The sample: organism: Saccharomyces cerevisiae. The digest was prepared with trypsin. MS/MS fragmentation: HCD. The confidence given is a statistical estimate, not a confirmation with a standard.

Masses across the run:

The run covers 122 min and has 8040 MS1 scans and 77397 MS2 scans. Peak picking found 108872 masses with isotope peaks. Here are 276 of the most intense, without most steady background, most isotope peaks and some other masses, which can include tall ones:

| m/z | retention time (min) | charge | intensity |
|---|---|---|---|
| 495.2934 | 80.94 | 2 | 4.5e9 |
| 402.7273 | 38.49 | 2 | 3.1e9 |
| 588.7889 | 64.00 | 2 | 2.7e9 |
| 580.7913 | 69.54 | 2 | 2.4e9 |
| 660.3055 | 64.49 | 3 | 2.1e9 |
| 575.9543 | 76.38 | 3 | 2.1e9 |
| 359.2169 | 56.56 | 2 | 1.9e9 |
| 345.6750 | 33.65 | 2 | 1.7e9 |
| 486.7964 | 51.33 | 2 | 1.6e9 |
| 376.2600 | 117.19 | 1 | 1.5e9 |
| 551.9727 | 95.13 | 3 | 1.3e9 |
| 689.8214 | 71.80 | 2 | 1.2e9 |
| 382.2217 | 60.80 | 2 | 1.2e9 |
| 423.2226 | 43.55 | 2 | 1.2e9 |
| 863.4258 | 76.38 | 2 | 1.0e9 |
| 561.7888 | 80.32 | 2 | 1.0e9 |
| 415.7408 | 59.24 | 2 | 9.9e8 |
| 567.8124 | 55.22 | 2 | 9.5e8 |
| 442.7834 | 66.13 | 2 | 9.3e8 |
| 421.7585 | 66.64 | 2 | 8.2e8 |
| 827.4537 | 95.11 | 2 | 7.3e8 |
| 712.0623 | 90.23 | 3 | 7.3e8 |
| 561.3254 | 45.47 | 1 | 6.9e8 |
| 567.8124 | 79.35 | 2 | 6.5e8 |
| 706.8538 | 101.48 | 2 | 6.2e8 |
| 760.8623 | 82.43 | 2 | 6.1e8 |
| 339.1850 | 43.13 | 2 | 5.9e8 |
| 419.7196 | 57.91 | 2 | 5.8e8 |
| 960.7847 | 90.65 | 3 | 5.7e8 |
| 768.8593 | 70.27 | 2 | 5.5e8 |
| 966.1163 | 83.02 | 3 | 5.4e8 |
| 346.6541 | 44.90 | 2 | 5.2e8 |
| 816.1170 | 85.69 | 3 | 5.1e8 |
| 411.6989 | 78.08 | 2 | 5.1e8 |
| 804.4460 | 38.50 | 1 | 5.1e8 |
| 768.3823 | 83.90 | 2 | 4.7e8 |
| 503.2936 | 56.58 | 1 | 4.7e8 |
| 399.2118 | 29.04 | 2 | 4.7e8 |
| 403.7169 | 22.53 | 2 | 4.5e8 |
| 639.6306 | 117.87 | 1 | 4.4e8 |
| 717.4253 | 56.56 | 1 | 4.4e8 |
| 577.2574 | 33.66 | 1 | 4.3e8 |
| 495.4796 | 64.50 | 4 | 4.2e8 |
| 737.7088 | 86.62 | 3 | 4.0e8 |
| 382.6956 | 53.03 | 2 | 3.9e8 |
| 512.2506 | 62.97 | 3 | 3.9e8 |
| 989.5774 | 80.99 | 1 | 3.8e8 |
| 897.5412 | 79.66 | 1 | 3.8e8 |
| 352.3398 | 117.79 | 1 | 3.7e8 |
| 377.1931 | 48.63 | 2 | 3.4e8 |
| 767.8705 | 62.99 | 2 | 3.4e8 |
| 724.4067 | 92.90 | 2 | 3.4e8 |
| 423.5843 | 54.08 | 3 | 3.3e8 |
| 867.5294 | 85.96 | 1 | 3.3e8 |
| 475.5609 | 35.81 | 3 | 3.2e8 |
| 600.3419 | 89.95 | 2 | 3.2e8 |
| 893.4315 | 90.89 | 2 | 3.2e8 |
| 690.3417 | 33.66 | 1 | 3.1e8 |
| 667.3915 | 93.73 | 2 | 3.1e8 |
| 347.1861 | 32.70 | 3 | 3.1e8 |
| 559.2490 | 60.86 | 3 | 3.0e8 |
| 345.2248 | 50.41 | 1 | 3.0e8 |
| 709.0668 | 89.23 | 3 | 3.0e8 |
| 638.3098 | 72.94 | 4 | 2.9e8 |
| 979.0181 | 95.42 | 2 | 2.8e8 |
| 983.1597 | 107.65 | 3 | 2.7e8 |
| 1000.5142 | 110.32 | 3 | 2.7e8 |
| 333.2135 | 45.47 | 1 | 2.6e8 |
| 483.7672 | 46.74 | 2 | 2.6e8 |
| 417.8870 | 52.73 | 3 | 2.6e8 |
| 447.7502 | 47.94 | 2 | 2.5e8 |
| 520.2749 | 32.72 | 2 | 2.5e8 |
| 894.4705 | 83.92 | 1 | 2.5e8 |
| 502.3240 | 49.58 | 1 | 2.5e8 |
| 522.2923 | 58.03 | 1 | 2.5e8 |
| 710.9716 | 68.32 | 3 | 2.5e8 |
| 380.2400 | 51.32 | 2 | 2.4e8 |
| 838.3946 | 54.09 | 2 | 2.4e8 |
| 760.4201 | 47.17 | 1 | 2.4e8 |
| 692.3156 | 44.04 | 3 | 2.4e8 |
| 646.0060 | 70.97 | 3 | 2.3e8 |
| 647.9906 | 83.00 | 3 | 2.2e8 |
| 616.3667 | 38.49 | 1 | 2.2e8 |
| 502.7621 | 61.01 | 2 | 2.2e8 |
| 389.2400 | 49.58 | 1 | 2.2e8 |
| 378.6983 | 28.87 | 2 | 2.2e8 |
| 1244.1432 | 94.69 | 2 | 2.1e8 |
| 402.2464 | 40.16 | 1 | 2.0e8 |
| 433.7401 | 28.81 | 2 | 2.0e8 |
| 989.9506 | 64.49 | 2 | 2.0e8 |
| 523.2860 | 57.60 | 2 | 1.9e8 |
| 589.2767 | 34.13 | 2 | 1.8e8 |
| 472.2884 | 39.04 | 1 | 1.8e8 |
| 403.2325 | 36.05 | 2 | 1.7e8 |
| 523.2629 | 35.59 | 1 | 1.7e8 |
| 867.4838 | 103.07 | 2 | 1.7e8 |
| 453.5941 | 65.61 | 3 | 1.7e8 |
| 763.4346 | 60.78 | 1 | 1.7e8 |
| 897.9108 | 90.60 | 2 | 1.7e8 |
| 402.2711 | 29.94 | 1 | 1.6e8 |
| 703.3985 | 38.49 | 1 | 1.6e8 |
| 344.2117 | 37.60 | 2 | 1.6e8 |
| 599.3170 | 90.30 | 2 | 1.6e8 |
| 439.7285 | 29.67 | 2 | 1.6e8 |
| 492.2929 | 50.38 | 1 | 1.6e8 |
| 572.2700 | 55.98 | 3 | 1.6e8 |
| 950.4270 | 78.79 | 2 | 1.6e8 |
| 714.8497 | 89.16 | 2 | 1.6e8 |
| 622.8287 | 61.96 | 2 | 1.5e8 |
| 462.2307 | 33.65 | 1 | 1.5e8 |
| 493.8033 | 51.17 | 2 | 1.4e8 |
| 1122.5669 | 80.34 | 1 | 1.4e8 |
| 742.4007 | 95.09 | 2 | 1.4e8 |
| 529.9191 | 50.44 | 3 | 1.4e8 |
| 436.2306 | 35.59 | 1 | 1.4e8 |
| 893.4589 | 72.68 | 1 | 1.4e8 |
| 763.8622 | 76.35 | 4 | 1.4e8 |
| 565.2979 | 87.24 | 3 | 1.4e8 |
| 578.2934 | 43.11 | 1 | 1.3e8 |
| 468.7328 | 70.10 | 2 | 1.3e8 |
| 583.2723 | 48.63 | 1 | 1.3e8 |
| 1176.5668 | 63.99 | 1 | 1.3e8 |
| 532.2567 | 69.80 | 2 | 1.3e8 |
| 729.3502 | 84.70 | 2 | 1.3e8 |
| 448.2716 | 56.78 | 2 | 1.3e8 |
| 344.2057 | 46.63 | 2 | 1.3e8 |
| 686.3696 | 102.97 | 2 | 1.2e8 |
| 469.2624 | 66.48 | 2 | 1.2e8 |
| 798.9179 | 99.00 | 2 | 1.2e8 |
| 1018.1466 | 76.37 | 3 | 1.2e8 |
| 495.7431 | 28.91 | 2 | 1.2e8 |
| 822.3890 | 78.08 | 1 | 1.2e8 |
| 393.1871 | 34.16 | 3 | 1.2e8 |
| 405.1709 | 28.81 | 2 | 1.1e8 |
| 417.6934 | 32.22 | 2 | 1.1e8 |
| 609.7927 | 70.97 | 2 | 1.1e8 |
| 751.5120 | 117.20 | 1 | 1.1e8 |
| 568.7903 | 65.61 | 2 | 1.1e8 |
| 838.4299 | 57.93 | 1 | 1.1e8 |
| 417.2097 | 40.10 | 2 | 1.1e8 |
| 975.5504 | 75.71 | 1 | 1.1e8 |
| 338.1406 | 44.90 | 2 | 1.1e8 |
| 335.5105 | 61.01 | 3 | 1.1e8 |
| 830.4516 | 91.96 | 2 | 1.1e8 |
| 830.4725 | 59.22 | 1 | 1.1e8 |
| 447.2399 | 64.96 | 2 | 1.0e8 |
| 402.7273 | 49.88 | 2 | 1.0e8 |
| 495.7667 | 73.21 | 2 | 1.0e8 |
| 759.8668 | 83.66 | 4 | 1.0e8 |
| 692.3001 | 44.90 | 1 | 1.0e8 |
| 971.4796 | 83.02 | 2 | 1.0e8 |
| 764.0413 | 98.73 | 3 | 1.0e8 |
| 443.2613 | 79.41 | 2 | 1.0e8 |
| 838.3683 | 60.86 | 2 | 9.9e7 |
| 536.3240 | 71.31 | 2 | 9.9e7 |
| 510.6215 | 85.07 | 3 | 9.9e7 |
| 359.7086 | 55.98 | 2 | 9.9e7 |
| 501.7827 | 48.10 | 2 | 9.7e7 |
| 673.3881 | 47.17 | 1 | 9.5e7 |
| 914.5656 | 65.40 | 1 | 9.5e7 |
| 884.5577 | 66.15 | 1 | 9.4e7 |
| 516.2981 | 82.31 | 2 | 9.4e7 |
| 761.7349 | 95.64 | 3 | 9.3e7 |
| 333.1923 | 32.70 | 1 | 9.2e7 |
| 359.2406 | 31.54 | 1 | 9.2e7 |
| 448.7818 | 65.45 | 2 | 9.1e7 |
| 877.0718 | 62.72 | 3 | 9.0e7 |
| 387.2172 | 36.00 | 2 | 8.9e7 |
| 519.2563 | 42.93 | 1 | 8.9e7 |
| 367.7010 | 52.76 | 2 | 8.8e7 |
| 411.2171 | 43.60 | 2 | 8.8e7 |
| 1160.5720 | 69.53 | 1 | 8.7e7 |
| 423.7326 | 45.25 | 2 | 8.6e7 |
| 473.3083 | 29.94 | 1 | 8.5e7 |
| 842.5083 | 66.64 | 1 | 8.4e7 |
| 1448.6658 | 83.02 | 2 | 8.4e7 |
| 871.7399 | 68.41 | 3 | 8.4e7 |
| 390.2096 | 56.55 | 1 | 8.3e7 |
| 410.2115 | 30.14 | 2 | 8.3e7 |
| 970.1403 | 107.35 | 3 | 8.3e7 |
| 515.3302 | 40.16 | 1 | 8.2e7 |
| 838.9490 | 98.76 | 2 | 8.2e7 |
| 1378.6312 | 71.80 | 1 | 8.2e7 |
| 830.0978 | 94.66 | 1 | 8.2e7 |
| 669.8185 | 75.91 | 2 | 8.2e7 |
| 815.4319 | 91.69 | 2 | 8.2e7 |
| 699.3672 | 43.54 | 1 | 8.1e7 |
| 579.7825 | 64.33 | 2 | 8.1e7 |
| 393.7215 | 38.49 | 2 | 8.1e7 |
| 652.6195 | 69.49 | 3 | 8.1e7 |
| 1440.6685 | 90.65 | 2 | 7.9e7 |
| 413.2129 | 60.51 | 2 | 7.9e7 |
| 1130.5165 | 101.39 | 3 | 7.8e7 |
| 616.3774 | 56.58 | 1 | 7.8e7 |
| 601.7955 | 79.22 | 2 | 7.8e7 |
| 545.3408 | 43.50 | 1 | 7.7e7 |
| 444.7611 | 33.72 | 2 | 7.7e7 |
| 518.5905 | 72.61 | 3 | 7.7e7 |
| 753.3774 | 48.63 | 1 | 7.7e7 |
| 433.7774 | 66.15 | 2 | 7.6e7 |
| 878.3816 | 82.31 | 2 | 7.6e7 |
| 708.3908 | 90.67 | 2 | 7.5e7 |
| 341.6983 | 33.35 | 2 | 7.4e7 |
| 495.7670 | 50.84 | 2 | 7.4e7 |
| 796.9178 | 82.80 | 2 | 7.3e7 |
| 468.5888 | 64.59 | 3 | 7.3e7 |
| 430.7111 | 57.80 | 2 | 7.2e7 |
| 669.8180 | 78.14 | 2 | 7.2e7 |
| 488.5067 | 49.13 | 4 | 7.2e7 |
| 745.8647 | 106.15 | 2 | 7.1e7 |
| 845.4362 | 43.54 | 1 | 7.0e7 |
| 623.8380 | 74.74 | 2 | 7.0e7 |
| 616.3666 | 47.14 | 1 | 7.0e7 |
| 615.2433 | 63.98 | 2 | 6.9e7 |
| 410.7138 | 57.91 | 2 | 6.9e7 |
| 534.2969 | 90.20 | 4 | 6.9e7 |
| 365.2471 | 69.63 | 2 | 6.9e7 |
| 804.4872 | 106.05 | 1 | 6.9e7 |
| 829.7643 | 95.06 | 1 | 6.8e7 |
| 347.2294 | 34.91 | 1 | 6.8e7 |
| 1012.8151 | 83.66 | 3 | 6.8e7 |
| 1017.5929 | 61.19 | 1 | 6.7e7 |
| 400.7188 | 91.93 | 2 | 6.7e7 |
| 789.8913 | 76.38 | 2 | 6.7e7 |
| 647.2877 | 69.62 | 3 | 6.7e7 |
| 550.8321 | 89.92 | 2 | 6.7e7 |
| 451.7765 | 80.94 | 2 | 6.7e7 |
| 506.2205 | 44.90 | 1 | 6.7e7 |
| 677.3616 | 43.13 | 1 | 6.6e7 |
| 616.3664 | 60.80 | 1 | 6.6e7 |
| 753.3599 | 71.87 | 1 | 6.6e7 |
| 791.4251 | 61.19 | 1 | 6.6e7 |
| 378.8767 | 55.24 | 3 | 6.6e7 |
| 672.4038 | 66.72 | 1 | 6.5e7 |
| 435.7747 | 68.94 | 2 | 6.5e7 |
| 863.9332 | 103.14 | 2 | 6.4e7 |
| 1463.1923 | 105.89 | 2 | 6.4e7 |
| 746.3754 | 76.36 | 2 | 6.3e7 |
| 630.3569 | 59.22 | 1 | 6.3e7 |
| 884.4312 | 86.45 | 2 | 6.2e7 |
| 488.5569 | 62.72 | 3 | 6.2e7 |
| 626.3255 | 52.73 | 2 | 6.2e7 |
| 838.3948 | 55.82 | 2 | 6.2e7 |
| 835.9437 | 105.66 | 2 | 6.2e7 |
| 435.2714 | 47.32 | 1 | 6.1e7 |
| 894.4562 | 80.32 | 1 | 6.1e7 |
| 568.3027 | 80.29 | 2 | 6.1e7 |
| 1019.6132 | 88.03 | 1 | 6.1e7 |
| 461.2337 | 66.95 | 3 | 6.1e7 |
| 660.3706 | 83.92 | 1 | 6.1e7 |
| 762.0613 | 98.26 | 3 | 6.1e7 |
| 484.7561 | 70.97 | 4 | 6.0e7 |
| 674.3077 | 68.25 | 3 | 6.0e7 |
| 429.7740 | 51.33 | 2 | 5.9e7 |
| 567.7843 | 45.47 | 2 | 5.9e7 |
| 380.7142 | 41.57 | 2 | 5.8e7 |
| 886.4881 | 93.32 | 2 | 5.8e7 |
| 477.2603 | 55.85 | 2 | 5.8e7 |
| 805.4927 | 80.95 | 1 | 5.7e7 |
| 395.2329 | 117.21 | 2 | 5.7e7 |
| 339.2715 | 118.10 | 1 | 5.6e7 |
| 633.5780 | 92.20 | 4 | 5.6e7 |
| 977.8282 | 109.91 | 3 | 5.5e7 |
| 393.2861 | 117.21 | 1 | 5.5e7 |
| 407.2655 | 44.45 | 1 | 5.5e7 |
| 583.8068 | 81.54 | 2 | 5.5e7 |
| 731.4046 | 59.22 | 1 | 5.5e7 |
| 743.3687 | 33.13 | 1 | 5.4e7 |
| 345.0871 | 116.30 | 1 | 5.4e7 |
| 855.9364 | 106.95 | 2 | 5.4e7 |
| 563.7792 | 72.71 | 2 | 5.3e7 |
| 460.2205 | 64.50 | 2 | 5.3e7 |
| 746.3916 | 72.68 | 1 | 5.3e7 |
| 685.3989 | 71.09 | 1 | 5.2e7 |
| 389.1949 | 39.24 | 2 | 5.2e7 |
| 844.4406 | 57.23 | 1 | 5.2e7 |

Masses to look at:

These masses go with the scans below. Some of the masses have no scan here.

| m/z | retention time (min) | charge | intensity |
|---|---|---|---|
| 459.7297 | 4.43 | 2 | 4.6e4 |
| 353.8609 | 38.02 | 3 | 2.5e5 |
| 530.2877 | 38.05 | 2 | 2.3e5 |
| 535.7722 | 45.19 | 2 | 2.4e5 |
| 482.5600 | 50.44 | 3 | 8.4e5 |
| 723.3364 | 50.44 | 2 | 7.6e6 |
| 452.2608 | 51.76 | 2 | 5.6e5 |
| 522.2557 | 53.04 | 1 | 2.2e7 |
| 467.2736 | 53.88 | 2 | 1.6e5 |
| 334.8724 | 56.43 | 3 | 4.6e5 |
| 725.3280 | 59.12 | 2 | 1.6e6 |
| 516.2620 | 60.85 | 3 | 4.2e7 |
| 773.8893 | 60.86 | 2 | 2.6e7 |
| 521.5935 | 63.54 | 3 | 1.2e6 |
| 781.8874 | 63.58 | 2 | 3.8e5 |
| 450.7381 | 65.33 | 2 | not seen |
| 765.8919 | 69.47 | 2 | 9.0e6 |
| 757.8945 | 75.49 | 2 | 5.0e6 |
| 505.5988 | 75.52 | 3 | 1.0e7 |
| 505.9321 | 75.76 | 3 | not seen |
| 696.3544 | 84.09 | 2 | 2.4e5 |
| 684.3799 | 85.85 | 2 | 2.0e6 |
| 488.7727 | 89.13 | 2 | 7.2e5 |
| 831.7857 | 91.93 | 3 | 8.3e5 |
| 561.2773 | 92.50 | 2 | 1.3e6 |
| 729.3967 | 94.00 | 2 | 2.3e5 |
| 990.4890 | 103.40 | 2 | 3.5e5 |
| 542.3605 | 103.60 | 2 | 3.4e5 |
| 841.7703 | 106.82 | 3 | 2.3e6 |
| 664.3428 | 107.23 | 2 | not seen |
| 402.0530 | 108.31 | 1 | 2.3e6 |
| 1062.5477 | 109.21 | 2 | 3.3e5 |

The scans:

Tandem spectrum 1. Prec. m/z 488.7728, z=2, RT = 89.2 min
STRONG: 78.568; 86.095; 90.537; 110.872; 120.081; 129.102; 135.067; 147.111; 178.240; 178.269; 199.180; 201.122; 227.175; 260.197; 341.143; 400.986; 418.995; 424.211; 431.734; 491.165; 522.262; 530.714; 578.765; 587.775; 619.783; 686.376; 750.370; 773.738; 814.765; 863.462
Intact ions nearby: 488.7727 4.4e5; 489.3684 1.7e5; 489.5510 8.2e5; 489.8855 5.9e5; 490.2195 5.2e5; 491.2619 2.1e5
Possible peptides:
1. LLDLM[+15.9949]DLK (98%)
Marked peaks: 86.095 = L/I immonium | 129.102 = y1-H2O | 147.111 = y1 | 199.180 = a2 | 227.175 = b2 | 260.197 = y2 | 522.262 = y4 | 686.376 = y6-CH4SO | 750.370 = y6 | 863.462 = y7

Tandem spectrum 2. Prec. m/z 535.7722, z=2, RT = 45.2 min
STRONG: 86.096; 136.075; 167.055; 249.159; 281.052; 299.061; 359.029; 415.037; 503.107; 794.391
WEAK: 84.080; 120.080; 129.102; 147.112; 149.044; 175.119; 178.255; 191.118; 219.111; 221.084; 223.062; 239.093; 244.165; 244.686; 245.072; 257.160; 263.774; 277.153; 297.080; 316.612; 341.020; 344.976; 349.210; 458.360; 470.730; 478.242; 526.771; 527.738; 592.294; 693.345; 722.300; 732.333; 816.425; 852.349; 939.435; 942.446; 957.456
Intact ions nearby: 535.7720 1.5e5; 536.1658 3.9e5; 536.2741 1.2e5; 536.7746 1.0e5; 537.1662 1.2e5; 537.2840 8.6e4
Possible peptides:
1. IYTTNETTK (99%)
Marked peaks: 84.080 = K-NH3 immonium | 86.096 = L/I immonium | 129.102 = y1-H2O | 136.075 = Y immonium | 147.112 = y1 | 249.159 = a2 | 277.153 = b2 | 349.210 = y3 | 478.242 = y4 | 526.771 = p-H2O 2+ | 592.294 = y5 | 693.345 = y6 | 794.391 = y7 | 939.435 = y8-H2O | 957.456 = y8

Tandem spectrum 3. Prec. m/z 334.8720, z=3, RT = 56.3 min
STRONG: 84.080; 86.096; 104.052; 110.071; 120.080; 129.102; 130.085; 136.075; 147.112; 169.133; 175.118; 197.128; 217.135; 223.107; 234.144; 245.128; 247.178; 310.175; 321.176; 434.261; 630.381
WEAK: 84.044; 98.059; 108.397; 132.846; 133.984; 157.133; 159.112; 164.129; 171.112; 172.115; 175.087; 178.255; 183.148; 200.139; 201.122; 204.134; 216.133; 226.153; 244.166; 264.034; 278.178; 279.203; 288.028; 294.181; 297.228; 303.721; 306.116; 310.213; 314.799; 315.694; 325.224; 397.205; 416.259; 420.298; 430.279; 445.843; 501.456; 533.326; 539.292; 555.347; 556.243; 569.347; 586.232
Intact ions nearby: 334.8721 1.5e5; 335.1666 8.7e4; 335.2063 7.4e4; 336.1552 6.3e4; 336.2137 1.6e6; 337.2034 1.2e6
Possible peptides:
1. MIKPVISSK (99%)
Marked peaks: 84.080 = K-NH3 immonium | 86.096 = L/I immonium | 104.052 = M immonium | 129.102 = y1-H2O | 130.085 = y1-NH3 | 147.112 = y1 | 216.133 = y2-H2O | 217.135 = a2 | 234.144 = y2 | 245.128 = b2 | 310.213 = int PVI | 315.694 = y6 2+ | 321.176 = y3 | 325.224 = int KPV | 434.261 = y4 | 533.326 = y5 | 569.347 = b5 | 630.381 = y6

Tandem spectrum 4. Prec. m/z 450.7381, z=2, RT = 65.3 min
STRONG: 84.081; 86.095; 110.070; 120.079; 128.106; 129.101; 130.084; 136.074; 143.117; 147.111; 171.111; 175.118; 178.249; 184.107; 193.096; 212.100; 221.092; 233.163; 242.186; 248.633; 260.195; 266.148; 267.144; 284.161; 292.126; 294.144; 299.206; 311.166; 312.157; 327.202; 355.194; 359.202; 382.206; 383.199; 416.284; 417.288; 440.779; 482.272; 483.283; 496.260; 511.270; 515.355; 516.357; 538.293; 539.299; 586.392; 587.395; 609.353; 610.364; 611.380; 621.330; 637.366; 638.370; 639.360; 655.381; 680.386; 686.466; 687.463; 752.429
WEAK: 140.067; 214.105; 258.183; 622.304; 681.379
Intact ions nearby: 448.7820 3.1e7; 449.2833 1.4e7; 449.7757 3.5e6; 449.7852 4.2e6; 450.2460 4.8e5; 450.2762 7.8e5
Possible peptides:
1. GYALHPSR (70%)
Marked peaks: 86.095 = L/I immonium | 110.070 = H immonium | 136.074 = Y immonium | 175.118 = y1 | 193.096 = a2 | 221.092 = b2 | 248.633 = y4 2+ | 292.126 = b3 | 311.166 = b6-H2O 2+ | 359.202 = y3 | 496.260 = y4 | 609.353 = y5 | 680.386 = y6

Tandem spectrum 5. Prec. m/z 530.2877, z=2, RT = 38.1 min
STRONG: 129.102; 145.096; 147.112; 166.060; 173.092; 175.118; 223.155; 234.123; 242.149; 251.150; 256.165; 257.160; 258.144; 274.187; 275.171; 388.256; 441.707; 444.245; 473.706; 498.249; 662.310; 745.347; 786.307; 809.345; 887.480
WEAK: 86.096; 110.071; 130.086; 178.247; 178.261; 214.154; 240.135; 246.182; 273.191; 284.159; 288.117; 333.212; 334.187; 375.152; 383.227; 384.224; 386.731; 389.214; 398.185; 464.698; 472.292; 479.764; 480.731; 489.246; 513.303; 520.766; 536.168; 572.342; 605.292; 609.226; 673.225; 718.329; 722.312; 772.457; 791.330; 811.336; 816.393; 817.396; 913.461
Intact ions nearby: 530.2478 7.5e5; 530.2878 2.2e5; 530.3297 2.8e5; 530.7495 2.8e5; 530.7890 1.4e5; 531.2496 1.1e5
Possible peptides:
1. TADSIKPAEK (99%)
Marked peaks: 86.096 = L/I immonium | 129.102 = y1-H2O | 130.086 = y1-NH3 | 145.096 = a2 | 147.112 = y1 | 173.092 = b2 | 258.144 = y2-H2O | 288.117 = b3 | 375.152 = b4 | 386.731 = y7 2+ | 444.245 = y4 | 479.764 = y9 2+ | 572.342 = y5 | 772.457 = y7 | 887.480 = y8 | 913.461 = b9

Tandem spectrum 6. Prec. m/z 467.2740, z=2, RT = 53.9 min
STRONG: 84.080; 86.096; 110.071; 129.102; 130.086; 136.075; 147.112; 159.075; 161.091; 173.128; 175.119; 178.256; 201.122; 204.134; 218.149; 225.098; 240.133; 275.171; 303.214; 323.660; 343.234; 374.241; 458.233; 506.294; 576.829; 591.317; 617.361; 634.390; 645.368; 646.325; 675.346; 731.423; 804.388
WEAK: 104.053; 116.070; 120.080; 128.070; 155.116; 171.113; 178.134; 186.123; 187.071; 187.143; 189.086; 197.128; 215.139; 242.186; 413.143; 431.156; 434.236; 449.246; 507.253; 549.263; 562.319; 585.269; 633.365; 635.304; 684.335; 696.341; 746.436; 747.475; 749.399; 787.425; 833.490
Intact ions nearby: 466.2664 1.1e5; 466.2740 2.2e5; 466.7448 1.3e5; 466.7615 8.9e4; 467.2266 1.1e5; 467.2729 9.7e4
Possible peptides:
1. GEIKYPVK (98%)
Marked peaks: 84.080 = K-NH3 immonium | 86.096 = L/I immonium | 129.102 = y1-H2O | 130.086 = y1-NH3 | 136.075 = Y immonium | 147.112 = y1 | 159.075 = a2 | 187.071 = b2 | 343.234 = y3 | 374.241 = y6 2+ | 506.294 = y4 | 591.317 = b5 | 617.361 = y5-NH3 | 634.390 = y5 | 747.475 = y6 | 787.425 = b7

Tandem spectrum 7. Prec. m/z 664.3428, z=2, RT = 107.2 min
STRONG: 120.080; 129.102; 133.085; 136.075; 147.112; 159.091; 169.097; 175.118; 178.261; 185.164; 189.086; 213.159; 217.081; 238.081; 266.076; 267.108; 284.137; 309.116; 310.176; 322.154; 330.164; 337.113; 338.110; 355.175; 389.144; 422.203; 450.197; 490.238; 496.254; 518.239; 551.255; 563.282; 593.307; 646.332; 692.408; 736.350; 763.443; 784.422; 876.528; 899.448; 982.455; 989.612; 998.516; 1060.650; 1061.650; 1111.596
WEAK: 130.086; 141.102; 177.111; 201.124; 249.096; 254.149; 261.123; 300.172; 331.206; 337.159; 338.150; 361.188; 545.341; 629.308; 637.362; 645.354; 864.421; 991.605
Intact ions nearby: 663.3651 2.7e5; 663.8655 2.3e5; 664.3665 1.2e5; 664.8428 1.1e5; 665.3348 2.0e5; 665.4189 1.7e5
Possible peptides:
1. SELVN[+0.9840]FFTELK (99%)
Marked peaks: 120.080 = F immonium | 129.102 = y1-H2O | 130.086 = y1-NH3 | 147.112 = y1 | 189.086 = a2 | 217.081 = b2 | 310.176 = y5-H2O 2+ | 330.164 = b3 | 784.422 = y6 | 899.448 = y7 | 998.516 = y8 | 1111.596 = y9

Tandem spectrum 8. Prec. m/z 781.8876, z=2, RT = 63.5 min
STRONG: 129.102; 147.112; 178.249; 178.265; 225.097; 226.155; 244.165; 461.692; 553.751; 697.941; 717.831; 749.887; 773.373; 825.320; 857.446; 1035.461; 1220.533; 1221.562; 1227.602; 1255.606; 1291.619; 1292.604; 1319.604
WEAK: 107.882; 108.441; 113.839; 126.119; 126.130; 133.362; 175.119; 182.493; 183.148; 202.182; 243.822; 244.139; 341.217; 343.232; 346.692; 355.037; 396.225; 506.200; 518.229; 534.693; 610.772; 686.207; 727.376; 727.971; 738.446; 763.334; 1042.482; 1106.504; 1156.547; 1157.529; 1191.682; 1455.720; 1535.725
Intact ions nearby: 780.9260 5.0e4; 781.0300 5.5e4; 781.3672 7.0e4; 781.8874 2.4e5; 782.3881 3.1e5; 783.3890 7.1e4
Possible peptides:
1. RSM[+15.9949]DGM[+31.9898]VPIANVPK (90%)
Marked peaks: 129.102 = y1-H2O | 147.112 = y1 | 226.155 = y2-H2O | 244.139 = b2 | 244.165 = y2 | 343.232 = y3 | 396.225 = int PIAN | 461.692 = b8 2+ | 506.200 = b4 | 518.229 = b9 2+ | 553.751 = b10 2+ | 610.772 = b11 2+ | 738.446 = y7 | 749.887 = p-CH4SO 2+ | 773.373 = p-NH3 2+ | 825.320 = b7 | 1035.461 = b9 | 1106.504 = b10 | 1220.533 = b11 | 1255.606 = b12-CH4SO | 1319.604 = b12

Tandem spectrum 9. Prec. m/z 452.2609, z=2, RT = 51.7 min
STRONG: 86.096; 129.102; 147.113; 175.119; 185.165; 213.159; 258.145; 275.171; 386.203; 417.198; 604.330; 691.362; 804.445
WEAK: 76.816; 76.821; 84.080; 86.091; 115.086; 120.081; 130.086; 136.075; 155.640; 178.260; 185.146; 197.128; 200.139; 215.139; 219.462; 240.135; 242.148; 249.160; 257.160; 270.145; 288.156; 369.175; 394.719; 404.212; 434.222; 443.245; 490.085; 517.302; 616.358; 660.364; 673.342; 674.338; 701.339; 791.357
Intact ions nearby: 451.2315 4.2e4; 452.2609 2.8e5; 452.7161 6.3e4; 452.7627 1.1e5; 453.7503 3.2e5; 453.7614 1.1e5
Possible peptides:
1. VISSIEQK (75%)
2. VLSSIEQK (15%)
3. IVSSIEQK (5%)
Marked peaks (first sequence): 84.080 = K-NH3 immonium | 86.096 = L/I immonium | 129.102 = y1-H2O | 130.086 = y1-NH3 | 147.113 = y1 | 185.165 = a2 | 213.159 = b2 | 257.160 = y2-H2O | 258.145 = y2-NH3 | 270.145 = int ISS-H2O | 275.171 = y2 | 288.156 = int ISS | 386.203 = y3-H2O | 404.212 = y3 | 417.198 = int SSIE | 517.302 = y4 | 604.330 = y5 | 674.338 = y6-NH3 | 691.362 = y6 | 804.445 = y7

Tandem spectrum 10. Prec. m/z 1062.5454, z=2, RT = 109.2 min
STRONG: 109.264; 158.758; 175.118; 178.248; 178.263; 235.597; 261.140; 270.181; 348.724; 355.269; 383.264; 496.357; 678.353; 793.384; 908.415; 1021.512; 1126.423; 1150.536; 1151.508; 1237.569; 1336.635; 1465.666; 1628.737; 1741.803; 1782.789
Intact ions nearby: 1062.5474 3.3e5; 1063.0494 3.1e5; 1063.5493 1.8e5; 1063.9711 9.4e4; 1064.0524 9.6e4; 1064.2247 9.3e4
Possible peptides:
1. LGVLIYEVSELDDQFIDR (99%)
Marked peaks: 175.118 = y1 | 270.181 = b3 | 355.269 = a4 | 383.264 = b4 | 678.353 = y5 | 793.384 = y6 | 908.415 = y7 | 1150.536 = y9 | 1237.569 = y10 | 1336.635 = y11 | 1465.666 = y12 | 1628.737 = y13 | 1741.803 = y14

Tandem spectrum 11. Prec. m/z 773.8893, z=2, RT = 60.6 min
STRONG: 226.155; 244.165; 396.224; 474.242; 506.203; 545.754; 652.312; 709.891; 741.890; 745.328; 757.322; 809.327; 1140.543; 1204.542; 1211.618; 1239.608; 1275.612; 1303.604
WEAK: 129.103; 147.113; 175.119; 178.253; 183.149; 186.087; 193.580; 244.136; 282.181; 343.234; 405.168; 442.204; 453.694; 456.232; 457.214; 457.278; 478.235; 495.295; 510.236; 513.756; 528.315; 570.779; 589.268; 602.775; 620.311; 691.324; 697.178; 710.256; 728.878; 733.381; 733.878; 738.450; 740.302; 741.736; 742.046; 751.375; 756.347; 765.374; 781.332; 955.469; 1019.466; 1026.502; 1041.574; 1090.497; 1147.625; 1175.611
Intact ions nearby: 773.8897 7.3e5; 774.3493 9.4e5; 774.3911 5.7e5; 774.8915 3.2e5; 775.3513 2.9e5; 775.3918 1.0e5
Compared with scan 8, this peptide measures about 16.00 Da lighter. The peaks in common include that scan's b2, b4, y1, y2, y3 and y7. Shifted by that mass, divided by the ion's charge: scan 8's b7 to 809.327, b8 2+ to 453.694, b9 to 1019.466, b9 2+ to 510.236, b10 to 1090.497.
Possible peptides:
1. RSM[+15.9949]DGM[+15.9949]VPIANVPK (99%)
Marked peaks: 129.103 = y1-H2O | 147.113 = y1 | 186.087 = int AN | 226.155 = y2-H2O | 244.136 = b2 | 244.165 = y2 | 282.181 = int PIA | 343.234 = y3 | 396.224 = int PIAN | 405.168 = b7 2+ | 442.204 = b4-CH4SO | 453.694 = b8 2+ | 457.278 = y4 | 495.295 = int PIANV | 506.203 = b4 | 510.236 = b9 2+ | 528.315 = y5 | 545.754 = b10 2+ | 602.775 = b11 2+ | 652.312 = b12 2+ | 710.256 = b6 | 738.450 = y7 | 741.890 = p-CH4SO 2+ | 745.328 = b7-CH4SO | 765.374 = p-NH3 2+ | 781.332 = a7 | 809.327 = b7 | 955.469 = b9-CH4SO | 1019.466 = b9 | 1026.502 = b10-CH4SO | 1041.574 = y10 | 1090.497 = b10 | 1140.543 = b11-CH4SO | 1204.542 = b11 | 1239.608 = b12-CH4SO | 1275.612 = a12 | 1303.604 = b12

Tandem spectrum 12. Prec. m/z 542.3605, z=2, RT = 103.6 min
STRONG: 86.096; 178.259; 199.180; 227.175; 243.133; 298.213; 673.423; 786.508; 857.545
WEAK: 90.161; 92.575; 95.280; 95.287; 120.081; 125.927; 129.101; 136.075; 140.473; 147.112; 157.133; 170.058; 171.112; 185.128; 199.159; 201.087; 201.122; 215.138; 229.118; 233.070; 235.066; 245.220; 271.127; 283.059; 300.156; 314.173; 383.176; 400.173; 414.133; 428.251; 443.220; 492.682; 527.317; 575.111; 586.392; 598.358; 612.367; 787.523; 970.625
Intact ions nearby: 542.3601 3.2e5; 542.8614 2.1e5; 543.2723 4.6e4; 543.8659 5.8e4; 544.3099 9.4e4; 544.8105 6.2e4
Possible peptides:
1. LLALSNLLVK (99%)
Marked peaks: 86.096 = L/I immonium | 129.101 = y1-H2O | 147.112 = y1 | 157.133 = int LA-CO | 185.128 = int LA | 199.180 = a2 | 201.122 = int LS | 227.175 = b2 | 298.213 = b3 | 428.251 = int LSNL | 586.392 = y5 | 612.367 = b6 | 673.423 = y6 | 786.508 = y7 | 857.545 = y8 | 970.625 = y9

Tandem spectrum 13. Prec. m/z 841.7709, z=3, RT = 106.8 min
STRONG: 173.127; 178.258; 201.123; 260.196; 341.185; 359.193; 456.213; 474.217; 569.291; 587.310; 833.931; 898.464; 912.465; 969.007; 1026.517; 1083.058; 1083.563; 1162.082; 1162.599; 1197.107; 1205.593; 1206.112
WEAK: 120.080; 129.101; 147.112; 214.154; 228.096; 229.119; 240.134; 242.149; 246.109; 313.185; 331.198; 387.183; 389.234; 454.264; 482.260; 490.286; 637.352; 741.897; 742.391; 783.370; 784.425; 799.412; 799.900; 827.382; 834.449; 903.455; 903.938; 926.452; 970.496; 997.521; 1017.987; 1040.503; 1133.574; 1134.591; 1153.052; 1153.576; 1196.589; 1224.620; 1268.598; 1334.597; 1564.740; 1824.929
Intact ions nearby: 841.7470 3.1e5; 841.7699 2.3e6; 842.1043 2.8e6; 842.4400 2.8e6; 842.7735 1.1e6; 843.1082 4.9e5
Possible peptides:
1. ISGTIDIPEDRSELVNFFTELK (99%)
Marked peaks: 120.080 = F immonium | 129.101 = y1-H2O | 147.112 = y1 | 173.127 = a2 | 201.123 = b2 | 228.096 = int SGT-H2O | 229.119 = int ID | 240.134 = b3-H2O | 246.109 = int SGT | 260.196 = y2 | 331.198 = a4 | 341.185 = b4-H2O | 359.193 = b4 | 387.183 = int GTID | 389.234 = y3 | 454.264 = b5-H2O | 490.286 = y4 | 569.291 = b6-H2O | 587.310 = b6 | 637.352 = y5 | 741.897 = y12 2+ | 784.425 = y6 | 799.412 = y13 2+ | 898.464 = y7 | 903.455 = y15-H2O 2+ | 903.938 = y15-NH3 2+ | 912.465 = y15 2+ | 969.007 = y16 2+ | 997.521 = y8 | 1017.987 = y17-NH3 2+ | 1026.517 = y17 2+ | 1083.058 = y18 2+ | 1083.563 = y18 2+ M+1 | 1133.574 = y19 2+ | 1153.576 = y20-NH3 2+ | 1162.082 = y20 2+ | 1196.589 = y21-H2O 2+ | 1197.107 = y21-NH3 2+ | 1205.593 = y21 2+

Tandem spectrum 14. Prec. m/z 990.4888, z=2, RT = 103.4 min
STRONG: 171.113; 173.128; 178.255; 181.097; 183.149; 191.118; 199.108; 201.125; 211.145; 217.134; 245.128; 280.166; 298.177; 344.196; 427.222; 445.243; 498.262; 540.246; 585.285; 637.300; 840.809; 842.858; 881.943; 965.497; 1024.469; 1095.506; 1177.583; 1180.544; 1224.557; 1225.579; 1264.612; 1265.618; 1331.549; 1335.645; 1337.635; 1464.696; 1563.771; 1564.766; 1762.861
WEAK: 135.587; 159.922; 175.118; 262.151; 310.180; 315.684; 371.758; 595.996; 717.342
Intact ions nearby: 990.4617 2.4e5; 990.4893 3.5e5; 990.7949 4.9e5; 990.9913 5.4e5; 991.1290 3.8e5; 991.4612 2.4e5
Possible peptides:
1. AFPTVEASPDEFINSISR (90%)
Marked peaks: 175.118 = y1 | 191.118 = a2 | 245.128 = y2-NH3 | 262.151 = y2 | 280.166 = int PTV-H2O | 298.177 = int PTV | 445.243 = y4-NH3 | 498.262 = b5-H2O | 585.285 = int PTVEAS | 965.497 = y8 | 1177.583 = y10 | 1264.612 = y11 | 1265.618 = y11 M+1 | 1335.645 = y12 | 1464.696 = y13 | 1563.771 = y14 | 1564.766 = y14 M+1

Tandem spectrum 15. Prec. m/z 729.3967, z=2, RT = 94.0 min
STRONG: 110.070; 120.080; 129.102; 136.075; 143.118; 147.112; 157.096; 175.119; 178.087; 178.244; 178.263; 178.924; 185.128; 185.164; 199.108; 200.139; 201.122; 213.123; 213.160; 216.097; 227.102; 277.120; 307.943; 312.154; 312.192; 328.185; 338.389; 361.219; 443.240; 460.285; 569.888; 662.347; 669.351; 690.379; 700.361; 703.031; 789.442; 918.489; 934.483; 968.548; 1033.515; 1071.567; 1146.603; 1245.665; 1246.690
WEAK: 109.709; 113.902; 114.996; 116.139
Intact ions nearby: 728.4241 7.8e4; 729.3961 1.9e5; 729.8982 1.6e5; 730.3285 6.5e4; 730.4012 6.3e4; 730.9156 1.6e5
Possible peptides:
1. [+42.0106]-GIVLDEVTEVSVR (85%)
Marked peaks: 175.119 = y1 | 185.128 = a2 | 185.164 = int IV-CO | 201.122 = int VT | 213.123 = b2 | 213.160 = int IV | 312.192 = b3 | 328.185 = int VLD | 361.219 = y3 | 460.285 = y4 | 669.351 = b6 | 690.379 = y6 | 789.442 = y7 | 918.489 = y8 | 1033.515 = y9 | 1146.603 = y10 | 1245.665 = y11

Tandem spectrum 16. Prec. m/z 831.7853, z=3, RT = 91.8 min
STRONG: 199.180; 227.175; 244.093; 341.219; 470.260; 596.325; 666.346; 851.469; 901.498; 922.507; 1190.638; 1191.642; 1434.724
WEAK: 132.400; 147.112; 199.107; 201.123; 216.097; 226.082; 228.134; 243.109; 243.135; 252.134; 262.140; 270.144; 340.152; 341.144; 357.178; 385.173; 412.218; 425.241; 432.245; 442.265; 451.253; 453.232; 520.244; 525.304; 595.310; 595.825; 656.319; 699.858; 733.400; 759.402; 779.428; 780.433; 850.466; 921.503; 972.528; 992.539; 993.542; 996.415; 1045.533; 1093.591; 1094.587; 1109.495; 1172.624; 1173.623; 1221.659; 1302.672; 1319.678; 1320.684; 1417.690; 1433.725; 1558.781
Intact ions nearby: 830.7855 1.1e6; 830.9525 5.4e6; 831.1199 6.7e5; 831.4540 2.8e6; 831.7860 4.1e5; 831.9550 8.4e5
Possible peptides: unidentified

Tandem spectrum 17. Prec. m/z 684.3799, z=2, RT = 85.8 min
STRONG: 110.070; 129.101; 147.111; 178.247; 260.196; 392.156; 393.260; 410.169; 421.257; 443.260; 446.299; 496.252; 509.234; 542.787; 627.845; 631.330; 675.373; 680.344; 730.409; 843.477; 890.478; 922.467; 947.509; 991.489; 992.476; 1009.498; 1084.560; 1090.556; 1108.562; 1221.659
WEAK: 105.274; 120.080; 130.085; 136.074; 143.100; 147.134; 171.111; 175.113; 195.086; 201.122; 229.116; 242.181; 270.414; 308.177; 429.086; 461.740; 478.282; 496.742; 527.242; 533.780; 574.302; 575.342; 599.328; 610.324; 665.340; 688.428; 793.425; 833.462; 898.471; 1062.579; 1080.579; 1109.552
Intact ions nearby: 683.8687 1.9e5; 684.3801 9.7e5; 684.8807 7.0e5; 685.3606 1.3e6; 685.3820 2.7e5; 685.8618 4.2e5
Possible peptides:
1. LGIHGSDIESVLK (99%)
Marked peaks: 110.070 = H immonium | 129.101 = y1-H2O | 130.085 = y1-NH3 | 147.111 = y1 | 171.111 = b2 | 260.196 = y2 | 393.260 = a4 | 421.257 = b4 | 446.299 = y4 | 461.740 = b9 2+ | 478.282 = b5 | 496.252 = b10-H2O 2+ | 533.780 = y10-H2O 2+ | 542.787 = y10 2+ | 575.342 = y5 | 599.328 = y11 2+ | 627.845 = y12 2+ | 675.373 = p-H2O 2+ | 680.344 = b7 | 688.428 = y6 | 793.425 = b8 | 890.478 = y8 | 922.467 = b9 | 947.509 = y9 | 991.489 = b10-H2O | 1009.498 = b10 | 1080.579 = a11 | 1084.560 = y10 | 1090.556 = b11-H2O | 1108.562 = b11 | 1221.659 = b12

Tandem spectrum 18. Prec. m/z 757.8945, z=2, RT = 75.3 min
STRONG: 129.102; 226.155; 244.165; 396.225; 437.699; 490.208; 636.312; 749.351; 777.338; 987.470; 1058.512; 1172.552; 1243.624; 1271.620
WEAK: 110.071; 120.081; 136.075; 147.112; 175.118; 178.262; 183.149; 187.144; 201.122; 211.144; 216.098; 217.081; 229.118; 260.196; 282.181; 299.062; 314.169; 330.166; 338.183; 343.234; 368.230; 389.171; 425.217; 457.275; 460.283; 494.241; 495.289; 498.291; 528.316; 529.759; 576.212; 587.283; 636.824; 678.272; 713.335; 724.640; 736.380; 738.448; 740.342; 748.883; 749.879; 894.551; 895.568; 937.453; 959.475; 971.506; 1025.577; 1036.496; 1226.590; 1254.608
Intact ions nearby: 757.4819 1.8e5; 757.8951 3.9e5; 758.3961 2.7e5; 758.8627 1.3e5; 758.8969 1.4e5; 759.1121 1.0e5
Relative to scan 11, this peptide measures about 31.99 Da lighter. Recurring here: that scan's y1, y2, y3, y4, y5 and y7. Moved by the same mass, divided by the ion's charge: scan 11's b6 to 678.272, b7 to 777.338, b7 2+ to 389.171, b8 2+ to 437.699, b9 to 987.470.
Possible peptides:
1. RSMDGMVPIANVPK (99%)
Marked peaks: 129.102 = y1-H2O | 147.112 = y1 | 183.149 = int PI-CO | 211.144 = int PI | 226.155 = y2-H2O | 244.165 = y2 | 282.181 = int PIA | 343.234 = y3 | 389.171 = b7 2+ | 396.225 = int PIAN | 437.699 = b8 2+ | 457.275 = y4 | 490.208 = b4 | 494.241 = b9 2+ | 495.289 = int PIANV | 528.316 = y5 | 529.759 = b10 2+ | 636.312 = b12 2+ | 678.272 = b6 | 738.448 = y7 | 748.883 = p-H2O 2+ | 777.338 = b7 | 959.475 = a9 | 987.470 = b9 | 1025.577 = y10 | 1058.512 = b10 | 1172.552 = b11 | 1243.624 = a12 | 1254.608 = b12-NH3 | 1271.620 = b12

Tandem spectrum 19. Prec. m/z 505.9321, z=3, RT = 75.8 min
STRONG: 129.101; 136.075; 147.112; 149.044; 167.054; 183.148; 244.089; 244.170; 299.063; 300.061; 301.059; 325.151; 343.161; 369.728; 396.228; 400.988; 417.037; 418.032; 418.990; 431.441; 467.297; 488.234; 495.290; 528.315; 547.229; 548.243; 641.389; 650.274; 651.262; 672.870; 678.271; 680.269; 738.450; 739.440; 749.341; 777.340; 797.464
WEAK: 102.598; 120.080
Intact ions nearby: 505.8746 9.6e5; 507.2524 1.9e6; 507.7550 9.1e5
Possible peptides:
1. RSMDGMVPIANVPK as its M+1 isotope (90%)
Marked peaks: 129.101 = y1-H2O | 147.112 = y1 | 369.728 = y7 2+ | 495.290 = int PIANV | 528.315 = y5 | 547.229 = b5 | 641.389 = y6 | 650.274 = a6 | 678.271 = b6 | 738.450 = y7 | 749.341 = a7 | 777.340 = b7

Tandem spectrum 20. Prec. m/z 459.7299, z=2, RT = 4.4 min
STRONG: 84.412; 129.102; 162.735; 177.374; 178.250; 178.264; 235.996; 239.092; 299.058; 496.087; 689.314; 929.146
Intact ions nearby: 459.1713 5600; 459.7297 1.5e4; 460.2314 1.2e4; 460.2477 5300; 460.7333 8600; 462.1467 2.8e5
Possible peptides:
1. KTDDQKSP (60%)
Marked peaks: 689.314 = y6

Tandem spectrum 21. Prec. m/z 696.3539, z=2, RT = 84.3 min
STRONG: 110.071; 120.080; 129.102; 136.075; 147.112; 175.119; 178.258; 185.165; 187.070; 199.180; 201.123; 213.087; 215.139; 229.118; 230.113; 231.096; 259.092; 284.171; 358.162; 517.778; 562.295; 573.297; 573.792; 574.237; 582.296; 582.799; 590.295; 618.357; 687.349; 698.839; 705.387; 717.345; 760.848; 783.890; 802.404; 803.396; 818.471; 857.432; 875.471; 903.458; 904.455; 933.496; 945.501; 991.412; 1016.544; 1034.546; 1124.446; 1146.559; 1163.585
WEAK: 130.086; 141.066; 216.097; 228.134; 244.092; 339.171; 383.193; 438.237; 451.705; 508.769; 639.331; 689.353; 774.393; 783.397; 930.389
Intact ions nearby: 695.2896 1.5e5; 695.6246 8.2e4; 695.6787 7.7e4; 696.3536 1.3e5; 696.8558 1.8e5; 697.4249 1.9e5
Possible peptides:
1. DLETDISSLKDR (99%)
Marked peaks: 175.119 = y1 | 201.123 = a2 | 213.087 = int ET-H2O | 229.118 = b2 | 231.096 = int ET | 358.162 = b3 | 508.769 = y9-H2O 2+ | 517.778 = y9 2+ | 573.297 = y10-H2O 2+ | 573.792 = y10-NH3 2+ | 574.237 = b5 | 582.296 = y10 2+ | 618.357 = y5 | 687.349 = p-H2O 2+ | 705.387 = y6 | 818.471 = y7 | 933.496 = y8 | 1016.544 = y9-H2O | 1034.546 = y9 | 1146.559 = y10-NH3 | 1163.585 = y10

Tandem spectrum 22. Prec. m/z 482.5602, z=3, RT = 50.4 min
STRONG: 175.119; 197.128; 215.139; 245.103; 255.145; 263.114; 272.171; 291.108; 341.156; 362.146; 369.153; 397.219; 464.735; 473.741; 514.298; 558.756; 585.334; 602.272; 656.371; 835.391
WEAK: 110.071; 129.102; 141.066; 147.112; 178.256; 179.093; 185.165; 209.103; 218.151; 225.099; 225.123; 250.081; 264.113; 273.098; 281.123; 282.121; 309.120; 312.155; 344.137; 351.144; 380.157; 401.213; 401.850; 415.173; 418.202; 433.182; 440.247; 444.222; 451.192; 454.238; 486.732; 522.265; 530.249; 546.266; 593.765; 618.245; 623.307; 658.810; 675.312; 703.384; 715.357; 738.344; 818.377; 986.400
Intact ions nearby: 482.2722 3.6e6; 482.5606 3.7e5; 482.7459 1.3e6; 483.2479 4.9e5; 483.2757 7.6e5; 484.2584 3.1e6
Possible peptides:
1. ELSGSHPDYNQAK (99%)
Marked peaks: 110.071 = H immonium | 129.102 = y1-H2O | 147.112 = y1 | 215.139 = a2 | 218.151 = y2 | 225.123 = b2-H2O | 282.121 = int GSH | 312.155 = y5 2+ | 369.153 = int SGSH | 401.850 = y11 3+ | 418.202 = y7 2+ | 486.732 = y8 2+ | 530.249 = y9 2+ | 558.756 = y10 2+ | 593.765 = y11-NH3 2+ | 602.272 = y11 2+ | 623.307 = y5 | 658.810 = y12 2+ | 738.344 = y6 | 818.377 = y7-NH3 | 835.391 = y7

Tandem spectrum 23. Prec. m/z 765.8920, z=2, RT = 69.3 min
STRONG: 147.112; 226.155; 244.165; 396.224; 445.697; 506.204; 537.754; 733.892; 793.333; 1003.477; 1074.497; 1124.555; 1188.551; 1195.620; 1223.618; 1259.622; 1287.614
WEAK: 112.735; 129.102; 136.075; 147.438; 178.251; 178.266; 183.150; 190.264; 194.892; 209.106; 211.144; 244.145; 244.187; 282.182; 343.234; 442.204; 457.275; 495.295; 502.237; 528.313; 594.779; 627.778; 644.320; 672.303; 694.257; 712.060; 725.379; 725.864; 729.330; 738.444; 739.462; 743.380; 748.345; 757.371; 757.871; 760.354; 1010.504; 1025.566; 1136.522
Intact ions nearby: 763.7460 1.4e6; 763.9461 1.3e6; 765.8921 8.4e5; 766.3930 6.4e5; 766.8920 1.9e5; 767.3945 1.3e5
Relative to scan 11, this peptide measures about 15.99 Da lighter. The peaks in common include scan 11's b4, y1, y2, y3, y4, y5 and y7. Shifted by that mass, divided by the ion's charge: that scan's b6 to 694.257, b7 to 793.333, b8 2+ to 445.697, b9 to 1003.477, b9 2+ to 502.237.
Possible peptides:
1. RSM[+15.9949]DGMVPIANVPK (99%)
Marked peaks: 129.102 = y1-H2O | 147.112 = y1 | 183.150 = int PI-CO | 211.144 = int PI | 226.155 = y2-H2O | 244.145 = b2 | 244.165 = y2 | 282.182 = int PIA | 343.234 = y3 | 396.224 = int PIAN | 442.204 = b4-CH4SO | 445.697 = b8 2+ | 457.275 = y4 | 495.295 = int PIANV | 502.237 = b9 2+ | 506.204 = b4 | 528.313 = y5 | 537.754 = b10 2+ | 594.779 = b11 2+ | 644.320 = b12 2+ | 694.257 = b6 | 729.330 = b7-CH4SO | 733.892 = p-CH4SO 2+ | 738.444 = y7 | 757.371 = p-NH3 2+ | 757.871 = p-NH3 2+ M+1 | 793.333 = b7 | 1003.477 = b9 | 1010.504 = b10-CH4SO | 1025.566 = y10 | 1074.497 = b10 | 1124.555 = b11-CH4SO | 1188.551 = b11 | 1223.618 = b12-CH4SO | 1259.622 = a12 | 1287.614 = b12

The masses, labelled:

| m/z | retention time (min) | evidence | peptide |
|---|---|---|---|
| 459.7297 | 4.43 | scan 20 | KTDDQKSP (uncertain) |
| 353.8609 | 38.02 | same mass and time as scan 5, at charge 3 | TADSIKPAEK |
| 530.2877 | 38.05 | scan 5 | TADSIKPAEK |
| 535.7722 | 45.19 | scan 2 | IYTTNETTK |
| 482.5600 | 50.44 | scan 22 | ELSGSHPDYNQAK |
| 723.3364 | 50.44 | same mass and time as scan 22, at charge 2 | ELSGSHPDYNQAK |
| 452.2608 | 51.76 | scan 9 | VISSIEQK (I or L uncertain) |
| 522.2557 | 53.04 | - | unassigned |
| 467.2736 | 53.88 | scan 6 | GEIKYPVK |
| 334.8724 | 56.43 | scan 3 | MIKPVISSK |
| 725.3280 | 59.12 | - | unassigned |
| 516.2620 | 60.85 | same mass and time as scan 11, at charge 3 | RSM[+15.9949]DGM[+15.9949]VPIANVPK |
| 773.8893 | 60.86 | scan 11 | RSM[+15.9949]DGM[+15.9949]VPIANVPK |
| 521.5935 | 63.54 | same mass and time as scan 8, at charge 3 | RSM[+15.9949]DGM[+31.9898]VPIANVPK |
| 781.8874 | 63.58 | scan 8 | RSM[+15.9949]DGM[+31.9898]VPIANVPK |
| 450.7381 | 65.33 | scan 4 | GYALHPSR (uncertain) |
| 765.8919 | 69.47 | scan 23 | RSM[+15.9949]DGMVPIANVPK |
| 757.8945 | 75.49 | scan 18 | RSMDGMVPIANVPK |
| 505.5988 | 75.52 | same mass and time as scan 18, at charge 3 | RSMDGMVPIANVPK |
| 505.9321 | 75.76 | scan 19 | RSMDGMVPIANVPK as its M+1 isotope |
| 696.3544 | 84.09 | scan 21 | DLETDISSLKDR |
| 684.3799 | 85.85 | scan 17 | LGIHGSDIESVLK |
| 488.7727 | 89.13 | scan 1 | LLDLM[+15.9949]DLK |
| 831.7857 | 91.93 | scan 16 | unassigned |
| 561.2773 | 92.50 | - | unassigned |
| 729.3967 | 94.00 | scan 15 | [+42.0106]-GIVLDEVTEVSVR |
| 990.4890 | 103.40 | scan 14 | AFPTVEASPDEFINSISR |
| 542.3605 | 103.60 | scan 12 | LLALSNLLVK |
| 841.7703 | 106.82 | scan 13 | ISGTIDIPEDRSELVNFFTELK |
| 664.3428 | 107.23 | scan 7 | SELVN[+0.9840]FFTELK |
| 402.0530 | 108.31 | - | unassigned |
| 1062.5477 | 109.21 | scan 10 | LGVLIYEVSELDDQFIDR |